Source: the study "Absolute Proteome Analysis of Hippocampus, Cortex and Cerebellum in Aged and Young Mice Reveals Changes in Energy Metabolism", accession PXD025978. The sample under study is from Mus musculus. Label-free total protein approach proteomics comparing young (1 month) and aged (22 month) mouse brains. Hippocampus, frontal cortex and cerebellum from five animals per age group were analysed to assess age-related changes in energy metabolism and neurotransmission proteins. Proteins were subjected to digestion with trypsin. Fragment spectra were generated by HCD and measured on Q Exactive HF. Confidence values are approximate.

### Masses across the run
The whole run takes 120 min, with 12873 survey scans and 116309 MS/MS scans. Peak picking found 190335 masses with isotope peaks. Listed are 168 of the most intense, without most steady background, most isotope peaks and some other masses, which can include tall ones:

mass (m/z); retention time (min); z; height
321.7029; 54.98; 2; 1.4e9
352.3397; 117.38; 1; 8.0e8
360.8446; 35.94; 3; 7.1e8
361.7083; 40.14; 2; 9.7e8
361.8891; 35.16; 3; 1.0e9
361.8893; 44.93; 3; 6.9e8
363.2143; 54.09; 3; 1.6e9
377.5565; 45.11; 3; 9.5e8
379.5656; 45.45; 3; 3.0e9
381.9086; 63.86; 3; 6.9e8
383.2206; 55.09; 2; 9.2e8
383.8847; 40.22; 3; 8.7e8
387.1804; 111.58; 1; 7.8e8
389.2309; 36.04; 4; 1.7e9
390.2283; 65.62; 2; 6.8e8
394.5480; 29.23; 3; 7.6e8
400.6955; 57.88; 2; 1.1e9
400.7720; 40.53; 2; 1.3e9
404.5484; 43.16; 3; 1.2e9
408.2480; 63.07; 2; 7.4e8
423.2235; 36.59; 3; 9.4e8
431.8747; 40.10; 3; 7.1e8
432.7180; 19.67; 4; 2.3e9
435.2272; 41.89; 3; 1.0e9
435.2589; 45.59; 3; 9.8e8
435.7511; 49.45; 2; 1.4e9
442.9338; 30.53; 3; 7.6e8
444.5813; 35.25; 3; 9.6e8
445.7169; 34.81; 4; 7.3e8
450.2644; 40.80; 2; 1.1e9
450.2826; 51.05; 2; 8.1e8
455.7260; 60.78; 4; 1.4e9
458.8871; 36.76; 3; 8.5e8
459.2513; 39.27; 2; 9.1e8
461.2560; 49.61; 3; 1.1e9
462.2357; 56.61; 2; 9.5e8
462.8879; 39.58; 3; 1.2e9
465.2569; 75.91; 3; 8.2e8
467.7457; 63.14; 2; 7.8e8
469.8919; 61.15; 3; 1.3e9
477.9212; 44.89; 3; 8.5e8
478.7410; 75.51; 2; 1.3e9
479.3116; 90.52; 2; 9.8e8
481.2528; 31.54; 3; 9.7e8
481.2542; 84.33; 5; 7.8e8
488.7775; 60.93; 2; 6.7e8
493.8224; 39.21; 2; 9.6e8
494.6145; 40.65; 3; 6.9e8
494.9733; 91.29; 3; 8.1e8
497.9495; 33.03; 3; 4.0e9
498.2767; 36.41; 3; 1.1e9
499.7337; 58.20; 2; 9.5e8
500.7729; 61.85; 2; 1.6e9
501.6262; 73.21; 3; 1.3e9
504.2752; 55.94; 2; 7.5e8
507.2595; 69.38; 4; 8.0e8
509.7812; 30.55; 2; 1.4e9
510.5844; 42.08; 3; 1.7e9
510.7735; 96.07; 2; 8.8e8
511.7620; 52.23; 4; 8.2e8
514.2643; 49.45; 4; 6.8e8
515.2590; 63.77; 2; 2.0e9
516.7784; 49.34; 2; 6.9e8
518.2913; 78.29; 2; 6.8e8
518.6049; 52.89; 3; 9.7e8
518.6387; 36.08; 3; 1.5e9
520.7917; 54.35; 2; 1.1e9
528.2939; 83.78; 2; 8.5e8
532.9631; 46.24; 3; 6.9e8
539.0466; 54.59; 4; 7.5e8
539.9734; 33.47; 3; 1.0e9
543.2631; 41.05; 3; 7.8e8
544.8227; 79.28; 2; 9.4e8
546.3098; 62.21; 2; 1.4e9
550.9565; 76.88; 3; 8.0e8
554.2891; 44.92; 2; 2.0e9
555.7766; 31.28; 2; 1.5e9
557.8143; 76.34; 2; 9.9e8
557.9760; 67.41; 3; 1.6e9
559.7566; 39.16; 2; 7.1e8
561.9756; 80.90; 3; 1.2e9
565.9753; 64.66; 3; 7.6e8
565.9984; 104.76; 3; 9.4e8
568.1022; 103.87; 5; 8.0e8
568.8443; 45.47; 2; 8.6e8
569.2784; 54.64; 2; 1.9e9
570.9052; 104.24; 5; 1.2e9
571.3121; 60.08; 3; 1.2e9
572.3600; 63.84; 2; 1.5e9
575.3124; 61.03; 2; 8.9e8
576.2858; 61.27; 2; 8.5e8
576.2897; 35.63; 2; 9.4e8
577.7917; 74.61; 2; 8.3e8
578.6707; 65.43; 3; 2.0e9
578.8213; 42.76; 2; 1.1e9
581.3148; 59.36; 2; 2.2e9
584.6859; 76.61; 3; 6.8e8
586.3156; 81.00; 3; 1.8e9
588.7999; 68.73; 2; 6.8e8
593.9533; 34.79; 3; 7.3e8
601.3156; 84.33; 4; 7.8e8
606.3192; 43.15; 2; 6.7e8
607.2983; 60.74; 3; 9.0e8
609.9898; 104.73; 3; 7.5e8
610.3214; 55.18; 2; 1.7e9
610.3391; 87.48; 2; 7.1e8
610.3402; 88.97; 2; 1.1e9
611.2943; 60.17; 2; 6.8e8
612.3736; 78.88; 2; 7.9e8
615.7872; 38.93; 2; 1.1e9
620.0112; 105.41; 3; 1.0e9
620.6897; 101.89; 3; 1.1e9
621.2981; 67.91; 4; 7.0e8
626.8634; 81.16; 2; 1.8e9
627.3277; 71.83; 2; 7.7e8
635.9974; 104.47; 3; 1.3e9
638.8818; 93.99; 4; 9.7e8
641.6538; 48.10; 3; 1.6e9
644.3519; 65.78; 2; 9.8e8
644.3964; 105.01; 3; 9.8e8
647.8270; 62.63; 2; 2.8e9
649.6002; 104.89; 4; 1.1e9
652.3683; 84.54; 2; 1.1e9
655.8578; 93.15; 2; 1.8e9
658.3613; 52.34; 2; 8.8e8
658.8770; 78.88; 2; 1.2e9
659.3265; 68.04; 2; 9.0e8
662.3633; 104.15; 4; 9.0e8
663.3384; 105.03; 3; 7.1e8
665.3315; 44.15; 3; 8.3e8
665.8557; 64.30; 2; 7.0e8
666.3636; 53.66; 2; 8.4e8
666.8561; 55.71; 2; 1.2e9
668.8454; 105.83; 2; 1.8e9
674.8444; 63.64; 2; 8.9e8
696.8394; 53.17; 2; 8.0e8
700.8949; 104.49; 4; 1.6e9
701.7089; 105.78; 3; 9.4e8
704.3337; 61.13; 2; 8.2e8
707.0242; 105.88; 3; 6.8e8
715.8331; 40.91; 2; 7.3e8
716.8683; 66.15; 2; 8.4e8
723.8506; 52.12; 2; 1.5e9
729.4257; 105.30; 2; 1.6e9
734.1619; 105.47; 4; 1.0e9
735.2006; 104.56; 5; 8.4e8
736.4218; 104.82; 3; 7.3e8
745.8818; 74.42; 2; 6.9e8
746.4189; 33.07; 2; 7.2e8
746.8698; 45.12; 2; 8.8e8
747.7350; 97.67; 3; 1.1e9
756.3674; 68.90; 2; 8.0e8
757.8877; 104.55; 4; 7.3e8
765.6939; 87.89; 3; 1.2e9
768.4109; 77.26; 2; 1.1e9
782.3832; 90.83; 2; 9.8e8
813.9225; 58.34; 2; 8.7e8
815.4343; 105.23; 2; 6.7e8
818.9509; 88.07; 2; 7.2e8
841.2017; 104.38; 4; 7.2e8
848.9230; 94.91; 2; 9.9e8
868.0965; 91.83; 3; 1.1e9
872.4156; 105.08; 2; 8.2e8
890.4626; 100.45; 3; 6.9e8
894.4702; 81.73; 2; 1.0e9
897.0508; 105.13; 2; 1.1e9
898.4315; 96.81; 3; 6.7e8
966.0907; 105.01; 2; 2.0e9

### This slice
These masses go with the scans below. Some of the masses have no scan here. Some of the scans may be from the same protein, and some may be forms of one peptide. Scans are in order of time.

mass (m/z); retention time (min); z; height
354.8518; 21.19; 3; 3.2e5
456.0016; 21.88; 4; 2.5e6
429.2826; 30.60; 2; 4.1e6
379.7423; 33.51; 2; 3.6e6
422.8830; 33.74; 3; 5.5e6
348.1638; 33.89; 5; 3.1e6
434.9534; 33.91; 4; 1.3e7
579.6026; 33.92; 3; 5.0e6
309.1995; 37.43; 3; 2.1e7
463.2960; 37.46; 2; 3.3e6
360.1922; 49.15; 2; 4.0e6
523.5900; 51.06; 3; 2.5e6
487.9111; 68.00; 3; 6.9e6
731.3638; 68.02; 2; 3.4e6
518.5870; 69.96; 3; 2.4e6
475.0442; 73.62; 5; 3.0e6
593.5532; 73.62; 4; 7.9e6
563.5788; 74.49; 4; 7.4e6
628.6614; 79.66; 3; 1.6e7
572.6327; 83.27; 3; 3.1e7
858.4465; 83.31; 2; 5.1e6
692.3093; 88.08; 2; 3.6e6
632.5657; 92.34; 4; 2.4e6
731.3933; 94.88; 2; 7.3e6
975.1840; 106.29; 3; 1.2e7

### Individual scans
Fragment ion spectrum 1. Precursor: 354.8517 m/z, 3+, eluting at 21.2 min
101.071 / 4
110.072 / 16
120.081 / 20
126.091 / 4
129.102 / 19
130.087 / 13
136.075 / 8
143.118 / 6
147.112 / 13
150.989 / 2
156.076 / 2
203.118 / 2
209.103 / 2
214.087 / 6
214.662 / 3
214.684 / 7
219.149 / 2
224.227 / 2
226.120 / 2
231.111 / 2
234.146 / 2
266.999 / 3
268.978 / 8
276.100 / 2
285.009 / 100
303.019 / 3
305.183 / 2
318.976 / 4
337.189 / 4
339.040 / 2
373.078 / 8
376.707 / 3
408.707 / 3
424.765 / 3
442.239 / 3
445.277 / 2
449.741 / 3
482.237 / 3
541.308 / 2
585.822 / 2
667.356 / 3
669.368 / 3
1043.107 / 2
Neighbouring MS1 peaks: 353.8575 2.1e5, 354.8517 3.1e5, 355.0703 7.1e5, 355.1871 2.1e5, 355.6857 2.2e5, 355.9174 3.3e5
Ion assignments: 147.112 y1 +K; 234.146 y2 +S; 305.183 y3 +A; 442.239 y4 +H; 541.308 y5 +V; 669.368 y6 +Q; 408.707 y7++ +M[+15.9949]; 482.237 y8++ +F; 129.102 y1-H2O; 130.087 y1-NH3; 376.707 y7-CH4SO++; 219.149 a2; 101.071 imm Q; 110.072 imm H; 120.081 imm F
Rank 1: VFM[+15.9949]QVHASK (99%)
Source protein: Mitochondrial adenyl nucleotide antiporter SLC25A23 (Slc25a23, Q6GQS1)

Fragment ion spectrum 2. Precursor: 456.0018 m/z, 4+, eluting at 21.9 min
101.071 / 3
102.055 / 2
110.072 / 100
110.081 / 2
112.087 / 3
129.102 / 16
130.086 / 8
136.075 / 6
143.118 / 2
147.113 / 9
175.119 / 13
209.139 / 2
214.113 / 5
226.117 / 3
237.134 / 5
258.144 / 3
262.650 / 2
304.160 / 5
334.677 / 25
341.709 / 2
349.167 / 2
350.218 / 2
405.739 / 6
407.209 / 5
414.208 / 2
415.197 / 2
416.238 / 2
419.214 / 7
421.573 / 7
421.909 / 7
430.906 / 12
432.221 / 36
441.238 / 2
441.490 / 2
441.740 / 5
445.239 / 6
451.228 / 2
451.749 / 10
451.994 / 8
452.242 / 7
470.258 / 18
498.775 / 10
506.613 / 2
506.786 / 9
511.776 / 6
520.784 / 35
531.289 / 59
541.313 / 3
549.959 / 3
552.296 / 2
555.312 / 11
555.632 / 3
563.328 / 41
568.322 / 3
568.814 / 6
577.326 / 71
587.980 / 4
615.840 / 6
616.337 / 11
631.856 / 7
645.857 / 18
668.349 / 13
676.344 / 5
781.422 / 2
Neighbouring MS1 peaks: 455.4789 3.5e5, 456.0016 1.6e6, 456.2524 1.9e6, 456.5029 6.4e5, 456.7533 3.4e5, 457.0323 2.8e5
Ion assignments: 175.119 y1 +R; 304.160 y2 +E; 432.221 y3 +Q; 531.289 y4 +V; 668.349 y5 +H; 334.677 y5++; 441.740 y7++ +TL; 555.632 y14+++; 341.709 b6++; 405.739 b7++ +Q; 470.258 b8++ +E; 520.784 b9++ +T; 577.326 b10++ +L; 645.857 b11++ +H; 430.906 b11+++; 506.613 b13+++ +VQ; 414.208 y3-H2O; 415.197 y3-NH3; 511.776 b9-H2O++; 568.322 b10-H2O++; 568.814 b10-NH3++; 451.749 p-NH3++++; 209.139 internal-HV-CO; 237.134 internal-HV; 350.218 internal-LHV; 101.071 imm Q; 102.055 imm E; 110.072 imm H; 112.087 imm R-NH3
Rank 1: RAIRGQQETLHVQER (99%)
Source protein: Mitochondrial adenyl nucleotide antiporter SLC25A23 (Slc25a23, Q6GQS1)

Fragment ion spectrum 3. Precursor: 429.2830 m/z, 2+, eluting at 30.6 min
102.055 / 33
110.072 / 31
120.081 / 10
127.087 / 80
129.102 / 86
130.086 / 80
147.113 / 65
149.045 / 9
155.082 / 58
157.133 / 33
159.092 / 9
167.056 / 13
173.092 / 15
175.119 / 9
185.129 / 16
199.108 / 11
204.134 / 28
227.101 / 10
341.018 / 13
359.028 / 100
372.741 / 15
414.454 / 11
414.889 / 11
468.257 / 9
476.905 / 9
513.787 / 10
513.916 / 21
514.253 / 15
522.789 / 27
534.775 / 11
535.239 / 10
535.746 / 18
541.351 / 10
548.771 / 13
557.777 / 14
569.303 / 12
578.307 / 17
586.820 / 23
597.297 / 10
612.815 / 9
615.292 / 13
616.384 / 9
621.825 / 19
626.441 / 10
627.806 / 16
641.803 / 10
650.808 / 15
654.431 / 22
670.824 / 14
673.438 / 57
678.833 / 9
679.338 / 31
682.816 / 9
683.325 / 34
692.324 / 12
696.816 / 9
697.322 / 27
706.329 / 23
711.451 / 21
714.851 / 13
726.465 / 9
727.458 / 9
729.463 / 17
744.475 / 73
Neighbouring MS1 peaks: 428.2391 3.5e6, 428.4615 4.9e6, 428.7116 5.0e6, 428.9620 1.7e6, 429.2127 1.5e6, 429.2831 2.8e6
Ion assignments: 147.113 y1 +K; 204.134 y2 +G; 673.438 y6; 744.475 y7 +A; 372.741 y7++; 185.129 b2 +LA; 541.351 b5 +SRI; 654.431 b6 +L; 711.451 b7 +G; 129.102 y1-H2O; 130.086 y1-NH3; 726.465 y7-H2O; 157.133 a2
Rank 1: LASRILGK (70%) or another sequence or form (30%)
Source protein: Branched-chain-amino-acid aminotransferase, cytosolic (Bcat1, P24288), if the peptide is right

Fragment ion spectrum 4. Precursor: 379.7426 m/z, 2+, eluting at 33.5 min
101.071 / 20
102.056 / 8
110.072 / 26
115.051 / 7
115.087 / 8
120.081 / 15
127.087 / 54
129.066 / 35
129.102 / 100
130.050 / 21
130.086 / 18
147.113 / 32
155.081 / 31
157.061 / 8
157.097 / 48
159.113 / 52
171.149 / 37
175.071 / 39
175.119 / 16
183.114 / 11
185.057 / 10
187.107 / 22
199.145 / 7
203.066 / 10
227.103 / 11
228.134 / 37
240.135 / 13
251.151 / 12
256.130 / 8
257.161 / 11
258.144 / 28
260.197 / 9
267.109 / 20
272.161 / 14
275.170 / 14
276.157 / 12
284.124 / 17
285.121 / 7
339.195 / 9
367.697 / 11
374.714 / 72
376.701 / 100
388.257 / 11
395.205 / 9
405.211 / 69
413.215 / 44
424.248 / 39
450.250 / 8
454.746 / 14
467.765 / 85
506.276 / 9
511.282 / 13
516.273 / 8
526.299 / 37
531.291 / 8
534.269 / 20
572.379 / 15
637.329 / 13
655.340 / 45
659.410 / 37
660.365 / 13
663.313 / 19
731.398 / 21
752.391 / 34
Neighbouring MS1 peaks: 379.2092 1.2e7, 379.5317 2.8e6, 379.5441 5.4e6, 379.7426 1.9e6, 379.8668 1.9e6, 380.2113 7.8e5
Ion assignments: 147.113 y1 +K; 275.170 y2 +Q; 388.257 y3 +I; 572.379 y5 +AL; 659.410 y6 +S; 187.107 b2 +VS; 258.144 b3 +A; 129.102 y1-H2O; 130.086 y1-NH3; 257.161 y2-H2O; 240.135 b3-H2O; 159.113 a2; 101.071 imm Q
Rank 1: VSALIQK (90%)
Source protein: Bleomycin hydrolase (Blmh, Q8R016)
Probable second peptide in the scan: AGVVGPELHEK [z=3] - 129.066 b2; 228.134 b3; 276.157 y2; 413.215 y3; 526.299 y4; 655.340 y5; 752.391 y6

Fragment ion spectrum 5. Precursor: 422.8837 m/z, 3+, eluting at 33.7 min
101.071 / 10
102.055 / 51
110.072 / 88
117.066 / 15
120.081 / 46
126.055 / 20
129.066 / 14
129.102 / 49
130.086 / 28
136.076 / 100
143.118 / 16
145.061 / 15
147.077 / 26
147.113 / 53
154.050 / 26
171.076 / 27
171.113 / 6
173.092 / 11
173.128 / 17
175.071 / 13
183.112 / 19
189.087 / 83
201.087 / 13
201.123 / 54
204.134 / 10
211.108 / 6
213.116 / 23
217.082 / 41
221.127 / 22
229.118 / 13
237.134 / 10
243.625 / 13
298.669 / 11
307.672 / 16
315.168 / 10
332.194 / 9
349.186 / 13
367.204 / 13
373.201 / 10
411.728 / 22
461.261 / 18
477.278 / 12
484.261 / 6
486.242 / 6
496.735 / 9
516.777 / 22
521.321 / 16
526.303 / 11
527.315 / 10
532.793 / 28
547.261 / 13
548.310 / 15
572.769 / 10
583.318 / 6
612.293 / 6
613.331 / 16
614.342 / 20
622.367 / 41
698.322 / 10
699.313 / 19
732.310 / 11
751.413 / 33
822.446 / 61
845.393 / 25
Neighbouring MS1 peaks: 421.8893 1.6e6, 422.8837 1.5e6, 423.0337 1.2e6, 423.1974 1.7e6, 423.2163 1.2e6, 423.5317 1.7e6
Ion assignments: 147.113 y1 +K; 521.321 y4 +FRA; 622.367 y5 +T; 751.413 y6 +E; 822.446 y7 +A; 411.728 y7++; 461.261 y8++ +V; 217.082 b2 +SE; 129.102 y1-H2O; 130.086 y1-NH3; 201.123 y2-NH3; 367.204 y6-H2O++; 516.777 y9-H2O++; 189.087 a2; 102.055 imm E; 120.081 imm F
Rank 1: SEEVAETFRAK (99%)
Source protein: Branched-chain-amino-acid aminotransferase, cytosolic (Bcat1, P24288)

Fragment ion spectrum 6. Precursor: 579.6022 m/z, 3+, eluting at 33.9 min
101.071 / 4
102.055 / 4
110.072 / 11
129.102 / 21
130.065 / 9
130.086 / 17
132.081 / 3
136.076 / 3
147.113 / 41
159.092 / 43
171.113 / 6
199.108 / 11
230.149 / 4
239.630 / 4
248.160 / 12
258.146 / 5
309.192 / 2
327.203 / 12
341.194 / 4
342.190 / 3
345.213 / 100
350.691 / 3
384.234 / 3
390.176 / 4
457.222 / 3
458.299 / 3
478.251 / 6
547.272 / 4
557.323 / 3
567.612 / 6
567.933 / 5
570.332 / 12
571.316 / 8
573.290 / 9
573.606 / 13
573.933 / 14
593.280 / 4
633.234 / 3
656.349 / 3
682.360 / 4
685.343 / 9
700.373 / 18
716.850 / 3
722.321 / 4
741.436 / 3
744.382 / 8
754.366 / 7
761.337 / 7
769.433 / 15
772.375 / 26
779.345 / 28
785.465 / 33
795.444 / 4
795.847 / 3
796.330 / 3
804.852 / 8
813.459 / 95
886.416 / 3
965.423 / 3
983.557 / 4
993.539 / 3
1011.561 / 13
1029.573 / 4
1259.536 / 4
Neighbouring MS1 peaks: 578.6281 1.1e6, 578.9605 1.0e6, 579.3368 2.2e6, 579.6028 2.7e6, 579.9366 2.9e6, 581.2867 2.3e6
Ion assignments: 147.113 y1 +K; 341.194 y3 +GH; 478.251 y4 +H; 239.630 y4++; 593.280 y5 +D; 722.321 y6 +E; 779.345 y7 +G; 390.176 y7++; 965.423 y8 +W; 685.343 b5; 772.375 b6 +S; 1259.536 b10; 795.847 b13++ +HGH; 129.102 y1-H2O; 130.086 y1-NH3; 761.337 y7-H2O; 754.366 b6-H2O; 744.382 a6; 102.055 imm E; 110.072 imm H; 159.092 imm W
Rank 1: WRVENSWGEDHGHK (99%)
Source protein: Bleomycin hydrolase (Blmh, Q8R016)

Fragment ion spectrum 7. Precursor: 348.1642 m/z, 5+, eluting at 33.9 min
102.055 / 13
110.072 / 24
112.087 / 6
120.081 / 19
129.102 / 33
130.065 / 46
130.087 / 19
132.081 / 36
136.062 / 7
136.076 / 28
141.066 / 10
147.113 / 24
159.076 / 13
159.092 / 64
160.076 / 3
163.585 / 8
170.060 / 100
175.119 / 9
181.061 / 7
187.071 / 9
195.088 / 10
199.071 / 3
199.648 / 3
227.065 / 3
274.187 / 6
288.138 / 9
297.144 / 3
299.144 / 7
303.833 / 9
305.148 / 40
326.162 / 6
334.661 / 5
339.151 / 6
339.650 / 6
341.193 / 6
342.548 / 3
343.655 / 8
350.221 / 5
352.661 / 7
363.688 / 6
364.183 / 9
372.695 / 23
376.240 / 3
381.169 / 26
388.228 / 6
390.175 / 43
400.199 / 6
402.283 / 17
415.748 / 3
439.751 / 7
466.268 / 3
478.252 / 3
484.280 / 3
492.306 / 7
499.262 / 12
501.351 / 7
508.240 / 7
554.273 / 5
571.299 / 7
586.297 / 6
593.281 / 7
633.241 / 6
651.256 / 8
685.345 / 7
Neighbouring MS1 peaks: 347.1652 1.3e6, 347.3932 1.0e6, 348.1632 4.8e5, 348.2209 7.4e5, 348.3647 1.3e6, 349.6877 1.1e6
Same neutral mass as scan 6, in a different charge state and at about the same time. The peaks in common include that scan's b5, y1, y3, y4, y5 and y7++.
Ion assignments: 147.113 y1 +K; 341.193 y3 +GH; 478.252 y4 +H; 593.281 y5 +D; 297.144 y5++; 390.175 y7++ +GE; 571.299 b4; 685.345 b5 +N; 508.240 b8++ +SWG; 129.102 y1-H2O; 130.087 y1-NH3; 288.138 y5-H2O++; 352.661 y6-H2O++; 381.169 y7-H2O++; 326.162 b2-NH3; 163.585 b2-NH3++; 554.273 b4-NH3; 334.661 b5-NH3++; 499.262 internal-RVEN; 102.055 imm E; 110.072 imm H; 112.087 imm R-NH3; 159.092 imm W
Rank 1: WRVENSWGEDHGHK (99%)
Source protein: Bleomycin hydrolase (Blmh, Q8R016)

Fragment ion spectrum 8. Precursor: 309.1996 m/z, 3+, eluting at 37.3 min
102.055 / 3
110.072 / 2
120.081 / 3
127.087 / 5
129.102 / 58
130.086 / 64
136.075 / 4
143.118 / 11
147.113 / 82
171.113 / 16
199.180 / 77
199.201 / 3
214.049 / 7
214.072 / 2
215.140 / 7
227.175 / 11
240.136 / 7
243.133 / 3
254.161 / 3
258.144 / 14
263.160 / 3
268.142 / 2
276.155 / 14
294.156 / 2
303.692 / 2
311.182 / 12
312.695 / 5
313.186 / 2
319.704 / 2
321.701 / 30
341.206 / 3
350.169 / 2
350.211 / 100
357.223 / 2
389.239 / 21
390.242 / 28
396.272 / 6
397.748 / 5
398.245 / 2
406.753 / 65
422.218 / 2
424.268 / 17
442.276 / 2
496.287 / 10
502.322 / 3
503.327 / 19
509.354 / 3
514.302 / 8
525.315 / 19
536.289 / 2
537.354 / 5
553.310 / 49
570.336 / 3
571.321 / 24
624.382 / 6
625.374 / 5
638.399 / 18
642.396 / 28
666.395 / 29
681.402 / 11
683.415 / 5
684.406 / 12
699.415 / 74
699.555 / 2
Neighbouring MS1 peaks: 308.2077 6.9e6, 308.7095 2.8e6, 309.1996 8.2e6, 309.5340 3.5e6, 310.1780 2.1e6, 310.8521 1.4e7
Ion assignments: 147.113 y1 +K; 276.155 y2 +E; 389.239 y3 +L; 642.396 y5 +PR; 321.701 y5++; 699.415 y6 +G; 350.211 y6++; 406.753 y7++ +L; 227.175 b2 +IL; 537.354 b5 +GPR; 390.242 b7++ +LE; 129.102 y1-H2O; 130.086 y1-NH3; 258.144 y2-H2O; 624.382 y5-H2O; 312.695 y5-H2O++; 313.186 y5-NH3++; 681.402 y6-H2O; 341.206 y6-H2O++; 397.748 y7-H2O++; 199.180 a2; 509.354 a5; 143.118 internal-LG-CO; 171.113 internal-LG; 215.140 internal-LE-CO; 243.133 internal-LE; 254.161 internal-PR; 311.182 internal-GPR; 424.268 internal-LGPR; 496.287 internal-PRLE; 102.055 imm E
Rank 1: ILGPRLEK (99%)
Source protein: Thioredoxin, mitochondrial (Txn2, P97493)

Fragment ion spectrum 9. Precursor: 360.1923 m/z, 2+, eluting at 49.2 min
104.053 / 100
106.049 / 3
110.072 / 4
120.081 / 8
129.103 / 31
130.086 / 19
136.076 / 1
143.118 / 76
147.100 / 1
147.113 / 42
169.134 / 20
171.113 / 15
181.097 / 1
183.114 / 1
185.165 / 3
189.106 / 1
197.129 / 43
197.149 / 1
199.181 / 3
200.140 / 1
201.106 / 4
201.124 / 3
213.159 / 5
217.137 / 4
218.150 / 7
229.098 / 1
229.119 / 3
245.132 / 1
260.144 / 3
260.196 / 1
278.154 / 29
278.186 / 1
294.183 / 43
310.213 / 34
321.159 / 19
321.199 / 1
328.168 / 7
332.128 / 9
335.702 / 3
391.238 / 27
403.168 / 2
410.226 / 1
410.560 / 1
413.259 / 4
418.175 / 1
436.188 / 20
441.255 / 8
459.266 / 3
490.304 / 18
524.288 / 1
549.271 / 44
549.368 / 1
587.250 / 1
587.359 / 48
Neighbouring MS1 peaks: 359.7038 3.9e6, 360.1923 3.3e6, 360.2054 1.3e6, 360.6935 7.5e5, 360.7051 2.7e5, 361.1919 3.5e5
Ion assignments: 147.113 y1 +K; 218.150 y2 +A; 321.159 y3 +C; 436.188 y4 +D; 549.271 y5 +L; 171.113 b2 +GL; 129.103 y1-H2O; 130.086 y1-NH3; 200.140 y2-H2O; 201.124 y2-NH3; 418.175 y4-H2O; 143.118 a2; 332.128 internal-LDC; 403.168 internal-LDCA
Rank 1: GLLDCAK (98%)
Source protein: Mitochondrial adenyl nucleotide antiporter SLC25A23 (Slc25a23, Q6GQS1)

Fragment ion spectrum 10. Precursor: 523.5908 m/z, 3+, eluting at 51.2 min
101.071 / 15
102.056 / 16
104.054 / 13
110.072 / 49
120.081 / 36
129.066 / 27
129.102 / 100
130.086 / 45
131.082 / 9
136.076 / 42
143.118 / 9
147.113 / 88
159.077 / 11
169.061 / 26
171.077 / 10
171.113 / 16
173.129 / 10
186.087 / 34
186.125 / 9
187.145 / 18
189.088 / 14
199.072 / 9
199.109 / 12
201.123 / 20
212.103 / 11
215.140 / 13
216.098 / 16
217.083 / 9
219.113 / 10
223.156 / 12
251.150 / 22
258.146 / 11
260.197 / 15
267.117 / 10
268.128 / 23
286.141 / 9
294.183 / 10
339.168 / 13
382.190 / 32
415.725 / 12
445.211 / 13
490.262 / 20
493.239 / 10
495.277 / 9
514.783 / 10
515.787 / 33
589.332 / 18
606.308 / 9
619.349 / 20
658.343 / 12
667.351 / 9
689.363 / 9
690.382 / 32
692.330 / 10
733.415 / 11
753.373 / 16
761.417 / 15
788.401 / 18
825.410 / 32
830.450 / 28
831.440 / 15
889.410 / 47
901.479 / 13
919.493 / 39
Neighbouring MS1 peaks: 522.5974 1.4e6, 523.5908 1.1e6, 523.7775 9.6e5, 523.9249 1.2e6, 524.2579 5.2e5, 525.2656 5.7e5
Ion assignments: 147.113 y1 +K; 889.410 y8; 445.211 y8++; 186.087 b2 +GQ; 129.102 y1-H2O; 130.086 y1-NH3; 825.410 y8-CH4SO; 493.239 y9-NH3++; 169.061 b2-NH3; 382.190 internal-MLH; 495.277 internal-MLHI; 101.071 imm Q; 102.056 imm E; 104.054 imm M; 110.072 imm H
Rank 1: GQMLHIPTM[+15.9949]ENGPK (60%) or another sequence or form (40%)
Source protein: Branched-chain-amino-acid aminotransferase, cytosolic (Bcat1, P24288), if the peptide is right

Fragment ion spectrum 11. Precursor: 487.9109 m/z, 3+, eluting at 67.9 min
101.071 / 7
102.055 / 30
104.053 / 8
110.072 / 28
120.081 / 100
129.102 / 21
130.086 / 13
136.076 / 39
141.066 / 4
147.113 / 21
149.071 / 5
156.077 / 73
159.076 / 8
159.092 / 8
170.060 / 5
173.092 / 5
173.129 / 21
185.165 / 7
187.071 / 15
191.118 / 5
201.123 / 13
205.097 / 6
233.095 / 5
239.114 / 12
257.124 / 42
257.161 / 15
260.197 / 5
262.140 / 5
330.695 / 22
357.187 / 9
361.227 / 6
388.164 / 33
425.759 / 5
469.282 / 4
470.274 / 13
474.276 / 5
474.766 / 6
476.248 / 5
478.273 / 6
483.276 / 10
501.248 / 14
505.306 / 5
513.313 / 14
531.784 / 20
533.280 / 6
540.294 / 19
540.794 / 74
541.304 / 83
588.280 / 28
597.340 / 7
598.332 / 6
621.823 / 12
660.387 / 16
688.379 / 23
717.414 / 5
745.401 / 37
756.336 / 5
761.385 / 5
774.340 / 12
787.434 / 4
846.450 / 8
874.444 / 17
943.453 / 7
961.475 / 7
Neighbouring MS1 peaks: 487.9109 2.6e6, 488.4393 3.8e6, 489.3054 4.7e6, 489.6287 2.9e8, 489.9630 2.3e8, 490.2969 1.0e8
Ion assignments: 156.077 y1 +H; 257.124 y2 +T; 388.164 y3 +M; 501.248 y4 +L; 588.280 y5 +S; 774.340 y7 +GE; 357.187 b3 +AER; 470.274 b4 +L; 541.304 b5 +A; 688.379 b6 +F; 745.401 b7 +G; 874.444 b8 +E; 961.475 b9 +S; 239.114 y2-H2O; 756.336 y7-H2O; 943.453 b9-H2O; 173.092 a2; 513.313 a5; 660.387 a6; 846.450 a8; 159.076 internal-GE-CO; 173.129 internal-SL-CO; 187.071 internal-GE; 201.123 internal-SL; 205.097 internal-FG; 233.095 internal-MT; 102.055 imm E; 104.053 imm M; 110.072 imm H; 120.081 imm F
Rank 1: AERLAFGESLMTH (99%)
Source protein: Bleomycin hydrolase (Blmh, Q8R016)

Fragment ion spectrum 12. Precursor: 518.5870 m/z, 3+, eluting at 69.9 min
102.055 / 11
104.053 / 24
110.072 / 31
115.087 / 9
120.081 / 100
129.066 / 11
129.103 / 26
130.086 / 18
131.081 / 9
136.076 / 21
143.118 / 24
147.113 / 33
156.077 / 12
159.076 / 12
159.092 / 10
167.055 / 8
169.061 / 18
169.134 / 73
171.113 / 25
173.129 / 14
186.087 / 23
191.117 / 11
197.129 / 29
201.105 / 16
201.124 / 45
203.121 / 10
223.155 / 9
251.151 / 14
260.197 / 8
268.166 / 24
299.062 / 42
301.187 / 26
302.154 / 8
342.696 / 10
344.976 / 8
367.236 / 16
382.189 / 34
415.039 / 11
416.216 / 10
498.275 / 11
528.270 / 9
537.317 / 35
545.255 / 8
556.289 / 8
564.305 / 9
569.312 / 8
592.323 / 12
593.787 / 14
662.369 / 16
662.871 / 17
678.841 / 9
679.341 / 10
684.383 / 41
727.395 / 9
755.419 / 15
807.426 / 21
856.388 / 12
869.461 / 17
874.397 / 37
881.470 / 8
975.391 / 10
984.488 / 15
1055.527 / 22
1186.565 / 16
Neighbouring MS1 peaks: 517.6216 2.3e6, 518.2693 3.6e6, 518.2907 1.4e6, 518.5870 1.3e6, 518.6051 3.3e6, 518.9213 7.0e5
Ion assignments: 147.113 y1 +K; 301.187 y3 +GP; 416.216 y4 +N[+0.9840]; 545.255 y5 +E; 874.397 y8 +PTM; 186.087 b2 +GQ; 129.103 y1-H2O; 130.086 y1-NH3; 856.388 y8-H2O; 169.061 b2-NH3; 102.055 imm E; 104.053 imm M; 110.072 imm H
Rank 1: GQMLHIPTMEN[+0.9840]GPK (90%)
Source protein: Branched-chain-amino-acid aminotransferase, cytosolic (Bcat1, P24288)

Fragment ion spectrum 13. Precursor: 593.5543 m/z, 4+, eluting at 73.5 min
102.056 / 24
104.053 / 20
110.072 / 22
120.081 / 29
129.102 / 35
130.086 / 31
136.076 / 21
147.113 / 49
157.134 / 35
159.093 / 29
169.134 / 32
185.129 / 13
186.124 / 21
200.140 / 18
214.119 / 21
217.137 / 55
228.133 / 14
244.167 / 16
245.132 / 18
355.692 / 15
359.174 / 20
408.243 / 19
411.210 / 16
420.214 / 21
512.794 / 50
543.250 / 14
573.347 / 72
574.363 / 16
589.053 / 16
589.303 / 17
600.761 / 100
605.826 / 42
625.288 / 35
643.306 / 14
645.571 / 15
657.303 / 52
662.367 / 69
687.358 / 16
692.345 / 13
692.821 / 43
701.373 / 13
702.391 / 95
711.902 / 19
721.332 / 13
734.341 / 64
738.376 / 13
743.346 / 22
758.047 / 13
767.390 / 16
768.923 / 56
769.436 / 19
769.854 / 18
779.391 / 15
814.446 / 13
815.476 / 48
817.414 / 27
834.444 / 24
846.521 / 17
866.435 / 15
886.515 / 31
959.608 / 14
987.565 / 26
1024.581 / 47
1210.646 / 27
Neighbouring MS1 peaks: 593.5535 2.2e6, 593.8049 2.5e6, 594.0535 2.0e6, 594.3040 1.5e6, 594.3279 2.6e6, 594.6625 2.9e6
Ion assignments: 147.113 y1 +K; 573.347 y5; 702.391 y6 +E; 815.476 y7 +L; 408.243 y7++; 886.515 y8 +A; 987.565 y9 +T; 701.373 y13++; 817.414 y15++ +TM; 758.047 y20+++; 625.288 b5; 738.376 b6 +L; 420.214 b7++ +T; 543.250 b9++ +MD; 600.761 b10++ +D; 657.303 b11++ +L; 692.821 b12++ +A; 743.346 b13++ +T; 129.102 y1-H2O; 130.086 y1-NH3; 411.210 b7-H2O++; 734.341 b13-H2O++; 769.854 b14-H2O++; 589.053 p-H2O++++; 589.303 p-NH3++++; 157.134 internal-LA-CO; 185.129 internal-LA; 102.056 imm E; 104.053 imm M; 110.072 imm H
Rank 1: VCERHLTMDDLATALEGNRVK (99%)
Source protein: Branched-chain-amino-acid aminotransferase, cytosolic (Bcat1, P24288)
Probable second peptide in the scan: IMNVIGEPIDERGPIK [z=3] - 245.132 b2; 359.174 b3; 814.446 y7; 1024.581 y9; 1210.646 y11

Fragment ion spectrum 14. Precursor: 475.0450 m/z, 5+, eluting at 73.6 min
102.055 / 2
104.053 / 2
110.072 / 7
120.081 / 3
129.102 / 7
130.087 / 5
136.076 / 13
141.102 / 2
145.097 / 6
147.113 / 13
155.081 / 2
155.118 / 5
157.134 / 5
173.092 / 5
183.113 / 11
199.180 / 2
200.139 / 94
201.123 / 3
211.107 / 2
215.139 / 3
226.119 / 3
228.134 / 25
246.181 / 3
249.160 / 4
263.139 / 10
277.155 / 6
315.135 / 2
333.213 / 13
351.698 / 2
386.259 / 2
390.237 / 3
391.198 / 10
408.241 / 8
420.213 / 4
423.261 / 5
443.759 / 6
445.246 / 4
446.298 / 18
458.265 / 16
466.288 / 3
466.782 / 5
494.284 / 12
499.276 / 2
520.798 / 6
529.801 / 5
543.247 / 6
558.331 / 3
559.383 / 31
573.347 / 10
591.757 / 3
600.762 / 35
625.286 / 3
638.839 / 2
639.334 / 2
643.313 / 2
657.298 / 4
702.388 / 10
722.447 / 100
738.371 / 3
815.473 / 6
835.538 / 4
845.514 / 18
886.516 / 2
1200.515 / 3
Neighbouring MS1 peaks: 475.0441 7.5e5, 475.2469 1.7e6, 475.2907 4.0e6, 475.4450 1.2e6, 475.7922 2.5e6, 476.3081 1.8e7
The same neutral mass as scan 13, at another charge and at about the same time. Recurring here: that scan's b10++, b11++, y1, y5, y6, y7, y7++ and y8.
Ion assignments: 147.113 y1 +K; 246.181 y2 +V; 573.347 y5 +GNR; 702.388 y6 +E; 351.698 y6++; 815.473 y7 +L; 408.241 y7++; 886.516 y8 +A; 443.759 y8++; 494.284 y9++ +T; 529.801 y10++ +A; 625.286 b5; 738.371 b6 +L; 420.213 b7++ +T; 543.247 b9++ +MD; 1200.515 b10 +D; 600.762 b10++; 657.298 b11++ +L; 129.102 y1-H2O; 130.087 y1-NH3; 520.798 y10-H2O++; 591.757 b10-H2O++; 102.055 imm E; 104.053 imm M; 110.072 imm H
Rank 1: VCERHLTMDDLATALEGNRVK (99%)
Source protein: Branched-chain-amino-acid aminotransferase, cytosolic (Bcat1, P24288)
Probable second peptide in the scan: NLYIISVK [z=2] - 228.134 b2; 333.213 y3; 391.198 b3; 446.298 y4; 559.383 y5; 722.447 y6

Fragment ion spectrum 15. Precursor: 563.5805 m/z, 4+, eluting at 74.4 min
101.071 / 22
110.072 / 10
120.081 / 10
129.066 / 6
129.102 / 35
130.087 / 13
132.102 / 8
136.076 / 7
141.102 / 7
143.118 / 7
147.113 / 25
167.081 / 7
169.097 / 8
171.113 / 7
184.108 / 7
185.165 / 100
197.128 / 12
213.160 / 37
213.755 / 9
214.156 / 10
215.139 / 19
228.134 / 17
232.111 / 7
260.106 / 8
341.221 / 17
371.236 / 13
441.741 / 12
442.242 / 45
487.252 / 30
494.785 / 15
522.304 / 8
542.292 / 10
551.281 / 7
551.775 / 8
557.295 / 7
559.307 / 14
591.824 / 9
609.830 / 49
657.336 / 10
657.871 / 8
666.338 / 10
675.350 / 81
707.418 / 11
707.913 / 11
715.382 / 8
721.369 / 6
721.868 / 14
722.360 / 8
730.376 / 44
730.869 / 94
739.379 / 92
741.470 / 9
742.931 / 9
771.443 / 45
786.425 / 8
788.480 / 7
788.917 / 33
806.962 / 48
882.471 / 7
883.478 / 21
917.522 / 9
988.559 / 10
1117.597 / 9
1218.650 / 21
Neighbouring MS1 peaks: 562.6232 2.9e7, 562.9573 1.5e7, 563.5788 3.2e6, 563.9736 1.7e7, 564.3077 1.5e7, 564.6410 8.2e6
Ion assignments: 147.113 y1 +K; 741.470 y6; 371.236 y6++; 657.871 y12++; 707.418 y13++ +V; 742.931 y14++ +A; 771.443 y15++ +G; 806.962 y16++ +A; 341.221 b3 +QLV; 129.102 y1-H2O; 130.087 y1-NH3; 522.304 b6-H2O; 101.071 a1; 214.156 a2
Rank 1: QLVAGAVAGAVSRTGTAPLDRLK (90%)
Source protein: Mitochondrial adenyl nucleotide antiporter SLC25A23 (Slc25a23, Q6GQS1)
Probable second peptide in the scan: IVQMTEAEVRGLCIK [z=3] - 213.160 b2; 788.480 y7; 917.522 y8; 988.559 y9; 1218.650 y11

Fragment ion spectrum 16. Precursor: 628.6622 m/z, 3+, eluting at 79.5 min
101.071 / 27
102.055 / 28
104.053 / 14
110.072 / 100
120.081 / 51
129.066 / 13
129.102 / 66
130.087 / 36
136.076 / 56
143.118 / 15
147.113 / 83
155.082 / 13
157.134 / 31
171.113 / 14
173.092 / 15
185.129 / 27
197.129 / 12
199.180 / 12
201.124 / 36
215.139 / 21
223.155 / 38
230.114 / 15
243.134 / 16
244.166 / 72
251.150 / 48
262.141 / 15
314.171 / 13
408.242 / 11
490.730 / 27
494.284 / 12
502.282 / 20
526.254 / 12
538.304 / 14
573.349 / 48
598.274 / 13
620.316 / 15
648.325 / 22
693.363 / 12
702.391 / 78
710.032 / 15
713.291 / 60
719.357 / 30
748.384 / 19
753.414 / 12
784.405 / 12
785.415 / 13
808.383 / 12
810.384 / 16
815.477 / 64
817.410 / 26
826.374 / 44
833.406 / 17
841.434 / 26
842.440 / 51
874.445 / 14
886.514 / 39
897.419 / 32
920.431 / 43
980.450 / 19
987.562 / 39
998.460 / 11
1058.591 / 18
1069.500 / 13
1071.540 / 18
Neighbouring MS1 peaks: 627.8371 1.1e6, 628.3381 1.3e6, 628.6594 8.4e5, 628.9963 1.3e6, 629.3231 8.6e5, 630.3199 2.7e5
Relative to scan 13, this peptide measures about 487.22 Da lighter. Shared peaks include scan 13's y1, y5, y6, y7, y7++, y8, y9 and y15++. Shifted by that mass: scan 13's b6 to 251.150 (b2 here).
Ion assignments: 147.113 y1 +K; 573.349 y5; 702.391 y6 +E; 815.477 y7 +L; 408.242 y7++; 886.514 y8 +A; 987.562 y9 +T; 494.284 y9++; 1058.591 y10 +A; 817.410 y15++; 251.150 b2 +HL; 598.274 b5 +TMD; 713.291 b6 +D; 826.374 b7 +L; 897.419 b8 +A; 998.460 b9 +T; 1069.500 b10 +A; 129.102 y1-H2O; 130.087 y1-NH3; 980.450 b9-H2O; 490.730 b9-H2O++; 526.254 b10-H2O++; 223.155 a2; 155.082 internal-AT-H2O; 157.134 internal-LA-CO; 173.092 internal-AT; 185.129 internal-LA; 197.129 internal-LT-H2O; 215.139 internal-LT; 243.134 internal-LE; 314.171 internal-ALE; 102.055 imm E; 104.053 imm M; 110.072 imm H
Rank 1: HLTMDDLATALEGNRVK (99%)
Source protein: Branched-chain-amino-acid aminotransferase, cytosolic (Bcat1, P24288)

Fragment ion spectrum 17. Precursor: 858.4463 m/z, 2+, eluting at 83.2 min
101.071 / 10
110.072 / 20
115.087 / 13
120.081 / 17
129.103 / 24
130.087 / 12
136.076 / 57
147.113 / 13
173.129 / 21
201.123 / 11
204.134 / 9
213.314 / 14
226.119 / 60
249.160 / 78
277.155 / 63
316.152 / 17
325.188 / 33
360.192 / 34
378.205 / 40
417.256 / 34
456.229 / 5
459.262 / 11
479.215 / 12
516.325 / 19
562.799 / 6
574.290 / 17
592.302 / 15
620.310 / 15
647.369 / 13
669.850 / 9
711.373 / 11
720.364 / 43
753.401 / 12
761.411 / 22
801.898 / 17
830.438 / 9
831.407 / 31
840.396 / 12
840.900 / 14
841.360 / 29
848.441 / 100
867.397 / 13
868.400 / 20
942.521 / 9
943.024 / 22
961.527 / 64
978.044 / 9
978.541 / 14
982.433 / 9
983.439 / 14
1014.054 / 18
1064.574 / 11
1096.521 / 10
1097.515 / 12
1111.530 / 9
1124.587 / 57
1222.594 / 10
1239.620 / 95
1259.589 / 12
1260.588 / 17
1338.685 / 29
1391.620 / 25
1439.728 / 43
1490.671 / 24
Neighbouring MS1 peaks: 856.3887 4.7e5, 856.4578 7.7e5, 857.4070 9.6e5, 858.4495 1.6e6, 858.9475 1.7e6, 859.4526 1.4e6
Ion assignments: 147.113 y1 +K; 417.256 y4 +GGR; 516.325 y5 +V; 647.369 y6 +M; 761.411 y7 +N; 848.441 y8 +S; 961.527 y9 +L; 1124.587 y10 +Y; 562.799 y10++; 1239.620 y11 +D; 620.310 y11++; 1338.685 y12 +V; 669.850 y12++; 1439.728 y13 +T; 720.364 y13++; 801.898 y14++ +Y; 277.155 b2 +LY; 378.205 b3 +T; 592.302 b5 +VD; 129.103 y1-H2O; 130.087 y1-NH3; 830.438 y8-H2O; 831.407 y8-NH3; 1222.594 y11-NH3; 711.373 y13-H2O++; 360.192 b3-H2O; 459.262 b4-H2O; 574.290 b5-H2O; 249.160 a2; 173.129 internal-TV-CO; 201.123 internal-TV; 316.152 internal-TVD; 479.215 internal-YTVD; 136.076 imm Y
Rank 1: LYTVDYLSNMVGGRK (99%)
Source protein: Bleomycin hydrolase (Blmh, Q8R016)

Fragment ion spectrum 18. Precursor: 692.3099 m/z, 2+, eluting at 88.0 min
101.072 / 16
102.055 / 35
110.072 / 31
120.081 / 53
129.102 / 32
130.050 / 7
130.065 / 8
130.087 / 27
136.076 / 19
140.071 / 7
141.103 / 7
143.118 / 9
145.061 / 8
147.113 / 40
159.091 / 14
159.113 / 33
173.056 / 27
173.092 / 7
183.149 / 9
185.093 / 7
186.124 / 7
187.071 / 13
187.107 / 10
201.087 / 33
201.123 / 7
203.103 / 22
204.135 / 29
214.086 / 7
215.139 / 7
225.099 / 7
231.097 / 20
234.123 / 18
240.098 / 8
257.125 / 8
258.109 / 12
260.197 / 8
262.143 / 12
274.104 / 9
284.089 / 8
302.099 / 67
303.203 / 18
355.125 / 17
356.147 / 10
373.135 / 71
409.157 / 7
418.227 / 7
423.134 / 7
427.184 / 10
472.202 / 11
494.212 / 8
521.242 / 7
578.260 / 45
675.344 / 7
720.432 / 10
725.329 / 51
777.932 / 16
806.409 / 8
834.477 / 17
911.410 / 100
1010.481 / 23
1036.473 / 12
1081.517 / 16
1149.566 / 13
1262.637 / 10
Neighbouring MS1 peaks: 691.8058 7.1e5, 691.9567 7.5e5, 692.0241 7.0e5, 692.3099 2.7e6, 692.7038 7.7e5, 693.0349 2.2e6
Ion assignments: 147.113 y1 +K; 204.135 y2 +G; 303.203 y3 +V; 418.227 y4 +D; 521.242 y5 +C; 578.260 y6 +G; 725.329 y7 +F; 911.410 y8 +W; 1010.481 y9 +V; 1081.517 y10 +A; 173.056 b2 +DG; 302.099 b3 +E; 373.135 b4 +A; 472.202 b5 +V; 129.102 y1-H2O; 130.087 y1-NH3; 186.124 y2-H2O; 187.107 y2-NH3; 284.089 b3-H2O; 355.125 b4-H2O; 145.061 a2; 274.104 a3; 173.092 internal-EA-CO; 187.071 internal-GE; 201.087 internal-EA; 240.098 internal-GEA-H2O; 258.109 internal-GEA; 423.134 internal-FGCD; 102.055 imm E; 120.081 imm F; 159.091 imm W
Rank 1: DGEAVWFGCDVGK isolated at M+1 (99%)
Source protein: Bleomycin hydrolase (Blmh, Q8R016)

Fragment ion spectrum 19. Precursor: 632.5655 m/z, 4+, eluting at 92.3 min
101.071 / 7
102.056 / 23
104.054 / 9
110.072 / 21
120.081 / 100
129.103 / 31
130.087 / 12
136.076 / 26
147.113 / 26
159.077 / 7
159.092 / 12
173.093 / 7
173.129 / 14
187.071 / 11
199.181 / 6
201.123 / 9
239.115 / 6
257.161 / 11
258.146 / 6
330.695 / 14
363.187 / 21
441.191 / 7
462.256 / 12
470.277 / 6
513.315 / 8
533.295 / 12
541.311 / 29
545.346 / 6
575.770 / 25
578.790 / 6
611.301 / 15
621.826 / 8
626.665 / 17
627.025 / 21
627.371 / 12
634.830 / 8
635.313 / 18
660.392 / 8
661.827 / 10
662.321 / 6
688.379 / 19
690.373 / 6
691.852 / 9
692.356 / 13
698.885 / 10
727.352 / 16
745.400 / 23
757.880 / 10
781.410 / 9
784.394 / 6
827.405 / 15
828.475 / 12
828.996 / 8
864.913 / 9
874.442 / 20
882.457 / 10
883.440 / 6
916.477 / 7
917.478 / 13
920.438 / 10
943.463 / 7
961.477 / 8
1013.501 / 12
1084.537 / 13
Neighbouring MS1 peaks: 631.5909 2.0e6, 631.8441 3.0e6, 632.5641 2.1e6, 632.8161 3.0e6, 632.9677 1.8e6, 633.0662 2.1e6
Against scan 11, this peptide measures about 1065.52 Da heavier. Shared peaks include that scan's b4, b5, b6, b7, b8 and b9.
Ion assignments: 147.113 y1 +K; 363.187 y3 +SE; 462.256 y4 +V; 533.295 y5 +A; 781.410 y7 +FT; 882.457 y8 +T; 1013.501 y9 +M; 1084.537 y10 +A; 611.301 y11++ +H; 661.827 y12++ +T; 727.352 y13++ +M; 827.405 y15++ +SL; 920.438 y17++ +GE; 470.277 b4; 541.311 b5 +A; 688.379 b6 +F; 745.400 b7 +G; 874.442 b8 +E; 961.477 b9 +S; 757.880 b14++; 129.103 y1-H2O; 130.087 y1-NH3; 258.146 y2-H2O; 943.463 b9-H2O; 864.913 b16-H2O++; 173.093 a2; 513.315 a5; 159.077 internal-GE-CO; 173.129 internal-SL-CO; 187.071 internal-GE; 201.123 internal-SL; 239.115 internal-TH; 441.191 internal-MTHA; 102.056 imm E; 104.054 imm M; 110.072 imm H; 120.081 imm F
Rank 1: AERLAFGESLMTHAMTFTAVSEK (99%)
Source protein: Bleomycin hydrolase (Blmh, Q8R016)

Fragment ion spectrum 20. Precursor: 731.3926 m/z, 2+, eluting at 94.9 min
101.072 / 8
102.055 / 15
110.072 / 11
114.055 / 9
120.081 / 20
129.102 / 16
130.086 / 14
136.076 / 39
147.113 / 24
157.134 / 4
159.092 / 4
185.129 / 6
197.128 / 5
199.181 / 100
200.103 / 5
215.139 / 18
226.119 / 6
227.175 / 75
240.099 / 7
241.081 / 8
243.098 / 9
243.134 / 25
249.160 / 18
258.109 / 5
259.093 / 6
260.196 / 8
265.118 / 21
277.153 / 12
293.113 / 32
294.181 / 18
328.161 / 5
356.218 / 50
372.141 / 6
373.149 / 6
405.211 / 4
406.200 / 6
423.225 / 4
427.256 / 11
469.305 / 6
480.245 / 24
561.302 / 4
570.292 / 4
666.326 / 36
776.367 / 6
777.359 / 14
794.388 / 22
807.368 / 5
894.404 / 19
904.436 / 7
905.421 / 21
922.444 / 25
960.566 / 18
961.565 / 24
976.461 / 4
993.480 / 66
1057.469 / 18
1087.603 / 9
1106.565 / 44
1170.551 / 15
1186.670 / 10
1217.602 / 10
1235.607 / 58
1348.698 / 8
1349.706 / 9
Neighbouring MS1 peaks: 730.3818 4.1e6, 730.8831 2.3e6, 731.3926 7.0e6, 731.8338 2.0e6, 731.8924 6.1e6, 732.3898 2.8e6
Ion assignments: 147.113 y1 +K; 294.181 y2 +F; 423.225 y3 +E; 480.245 y4 +G; 666.326 y5 +W; 794.388 y6 +Q; 922.444 y7 +Q; 993.480 y8 +A; 1106.565 y9 +L; 1235.607 y10 +E; 1348.698 y11 +L; 227.175 b2 +IL; 356.218 b3 +E; 469.305 b4 +L; 129.102 y1-H2O; 130.086 y1-NH3; 277.153 y2-NH3; 405.211 y3-H2O; 406.200 y3-NH3; 776.367 y6-H2O; 777.359 y6-NH3; 904.436 y7-H2O; 905.421 y7-NH3; 976.461 y8-NH3; 1217.602 y10-H2O; 199.181 a2; 157.134 internal-LA-CO; 185.129 internal-LA; 200.103 internal-AQ; 215.139 internal-LE-CO; 243.134 internal-LE; 328.161 internal-AQQ; 373.149 internal-WGE; 427.256 internal-LELA; 101.072 imm Q; 102.055 imm E; 120.081 imm F; 159.092 imm W; 1349.706 y11 isotope
Rank 1: ILELAQQWGEFK (99%)
Source protein: Branched-chain-amino-acid aminotransferase, cytosolic (Bcat1, P24288)

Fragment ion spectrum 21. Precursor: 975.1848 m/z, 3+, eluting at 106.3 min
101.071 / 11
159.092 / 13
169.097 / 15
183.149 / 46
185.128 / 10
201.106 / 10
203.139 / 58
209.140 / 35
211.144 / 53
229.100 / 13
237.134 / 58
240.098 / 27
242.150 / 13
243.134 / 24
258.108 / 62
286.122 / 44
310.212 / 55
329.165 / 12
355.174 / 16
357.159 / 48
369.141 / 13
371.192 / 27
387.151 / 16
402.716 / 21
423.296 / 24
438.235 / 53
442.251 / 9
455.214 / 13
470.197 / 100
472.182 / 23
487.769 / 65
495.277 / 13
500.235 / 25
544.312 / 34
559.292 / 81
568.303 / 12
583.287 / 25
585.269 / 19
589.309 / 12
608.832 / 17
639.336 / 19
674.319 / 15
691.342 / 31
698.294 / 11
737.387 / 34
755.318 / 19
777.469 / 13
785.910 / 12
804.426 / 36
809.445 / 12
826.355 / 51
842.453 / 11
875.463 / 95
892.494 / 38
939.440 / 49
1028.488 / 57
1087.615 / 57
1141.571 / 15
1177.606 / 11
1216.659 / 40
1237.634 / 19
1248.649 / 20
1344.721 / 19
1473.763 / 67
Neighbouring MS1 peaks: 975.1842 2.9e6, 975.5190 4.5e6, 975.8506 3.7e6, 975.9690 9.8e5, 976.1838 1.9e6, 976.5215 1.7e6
Ion assignments: 203.139 y2 +LA; 559.292 y6; 674.319 y7 +D; 1028.488 y10 +PAW; 1141.571 y11 +L; 237.134 b2 +HV; 691.342 b6; 804.426 b7 +L; 402.716 b7++; 875.463 b8 +A; 438.235 b8++; 487.769 b9++ +V; 1087.615 b10 +L; 544.312 b10++; 1216.659 b11 +E; 608.832 b11++; 1344.721 b12 +Q; 1473.763 b13 +E; 737.387 b13++; 785.910 b14++ +P; 842.453 b15++ +I; 185.128 y2-H2O; 209.140 a2; 169.097 internal-PA; 183.149 internal-PI-CO; 201.106 internal-PM-CO; 211.144 internal-PI; 229.100 internal-PM; 240.098 internal-EQ-H2O; 242.150 internal-GAL; 243.134 internal-LE; 258.108 internal-EQ; 286.122 internal-PMG; 310.212 internal-PIV; 355.174 internal-PAW; 357.159 internal-PMGA; 369.141 internal-EQE-H2O; 371.192 internal-LEQ; 387.151 internal-EQE; 423.296 internal-PIVL; 455.214 internal-VPEE; 500.235 internal-LEQE; 639.336 internal-PEEVLA; 698.294 internal-PAWDPM; 101.071 imm Q; 159.092 imm W
Rank 1: HVPEEVLAVLEQEPIVLPAWDPMGALA (99%)
Source protein: Bleomycin hydrolase (Blmh, Q8R016)

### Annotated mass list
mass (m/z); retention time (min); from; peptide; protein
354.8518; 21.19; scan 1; VFM[+15.9949]QVHASK; Slc25a23
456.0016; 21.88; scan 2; RAIRGQQETLHVQER; Slc25a23
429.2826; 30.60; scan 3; LASRILGK (uncertain); Bcat1, if the peptide is right
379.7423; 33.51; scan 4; VSALIQK; Blmh
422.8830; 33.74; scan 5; SEEVAETFRAK; Bcat1
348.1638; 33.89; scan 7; WRVENSWGEDHGHK; Blmh
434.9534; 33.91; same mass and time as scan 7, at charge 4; WRVENSWGEDHGHK; Blmh
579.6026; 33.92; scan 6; WRVENSWGEDHGHK; Blmh
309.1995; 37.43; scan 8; ILGPRLEK; Txn2
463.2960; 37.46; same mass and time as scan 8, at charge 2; ILGPRLEK; Txn2
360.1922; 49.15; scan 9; GLLDCAK; Slc25a23
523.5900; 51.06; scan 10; GQMLHIPTM[+15.9949]ENGPK (uncertain); Bcat1, if the peptide is right
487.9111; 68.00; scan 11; AERLAFGESLMTH; Blmh
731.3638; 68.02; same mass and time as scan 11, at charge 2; AERLAFGESLMTH; Blmh
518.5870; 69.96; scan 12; GQMLHIPTMEN[+0.9840]GPK; Bcat1
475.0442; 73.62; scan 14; VCERHLTMDDLATALEGNRVK; Bcat1
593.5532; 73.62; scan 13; VCERHLTMDDLATALEGNRVK; Bcat1
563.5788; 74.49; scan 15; QLVAGAVAGAVSRTGTAPLDRLK; Slc25a23
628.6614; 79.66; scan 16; HLTMDDLATALEGNRVK; Bcat1
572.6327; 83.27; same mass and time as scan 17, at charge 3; LYTVDYLSNMVGGRK; Blmh
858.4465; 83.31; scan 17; LYTVDYLSNMVGGRK; Blmh
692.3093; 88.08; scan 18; DGEAVWFGCDVGK isolated at M+1; Blmh
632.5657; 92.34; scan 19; AERLAFGESLMTHAMTFTAVSEK; Blmh
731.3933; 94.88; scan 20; ILELAQQWGEFK; Bcat1
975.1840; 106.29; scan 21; HVPEEVLAVLEQEPIVLPAWDPMGALA; Blmh

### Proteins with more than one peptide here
- Scans 1, 2, 9 and 15: 4 peptides of Mitochondrial adenyl nucleotide antiporter SLC25A23 (Slc25a23, Q6GQS1). These scans cover residues 187-218, 267-281 and 316-322 of its 467 residues.
- Scans 4, 6, 7, 11, 17, 18, 19 and 21: 7 peptides of Bleomycin hydrolase (Blmh, Q8R016). These scans cover residues 11-17, 283-297, 318-330, 360-382, 392-405 and 428-454 of its 455 residues.
- Scans 5, 12, 13, 14, 16 and 20: 5 peptides of Branched-chain-amino-acid aminotransferase, cytosolic (Bcat1, P24288). These scans cover residues 18-28, 294-326 and 347-360 of its 386 residues. Scans 3 and 10 may belong here too.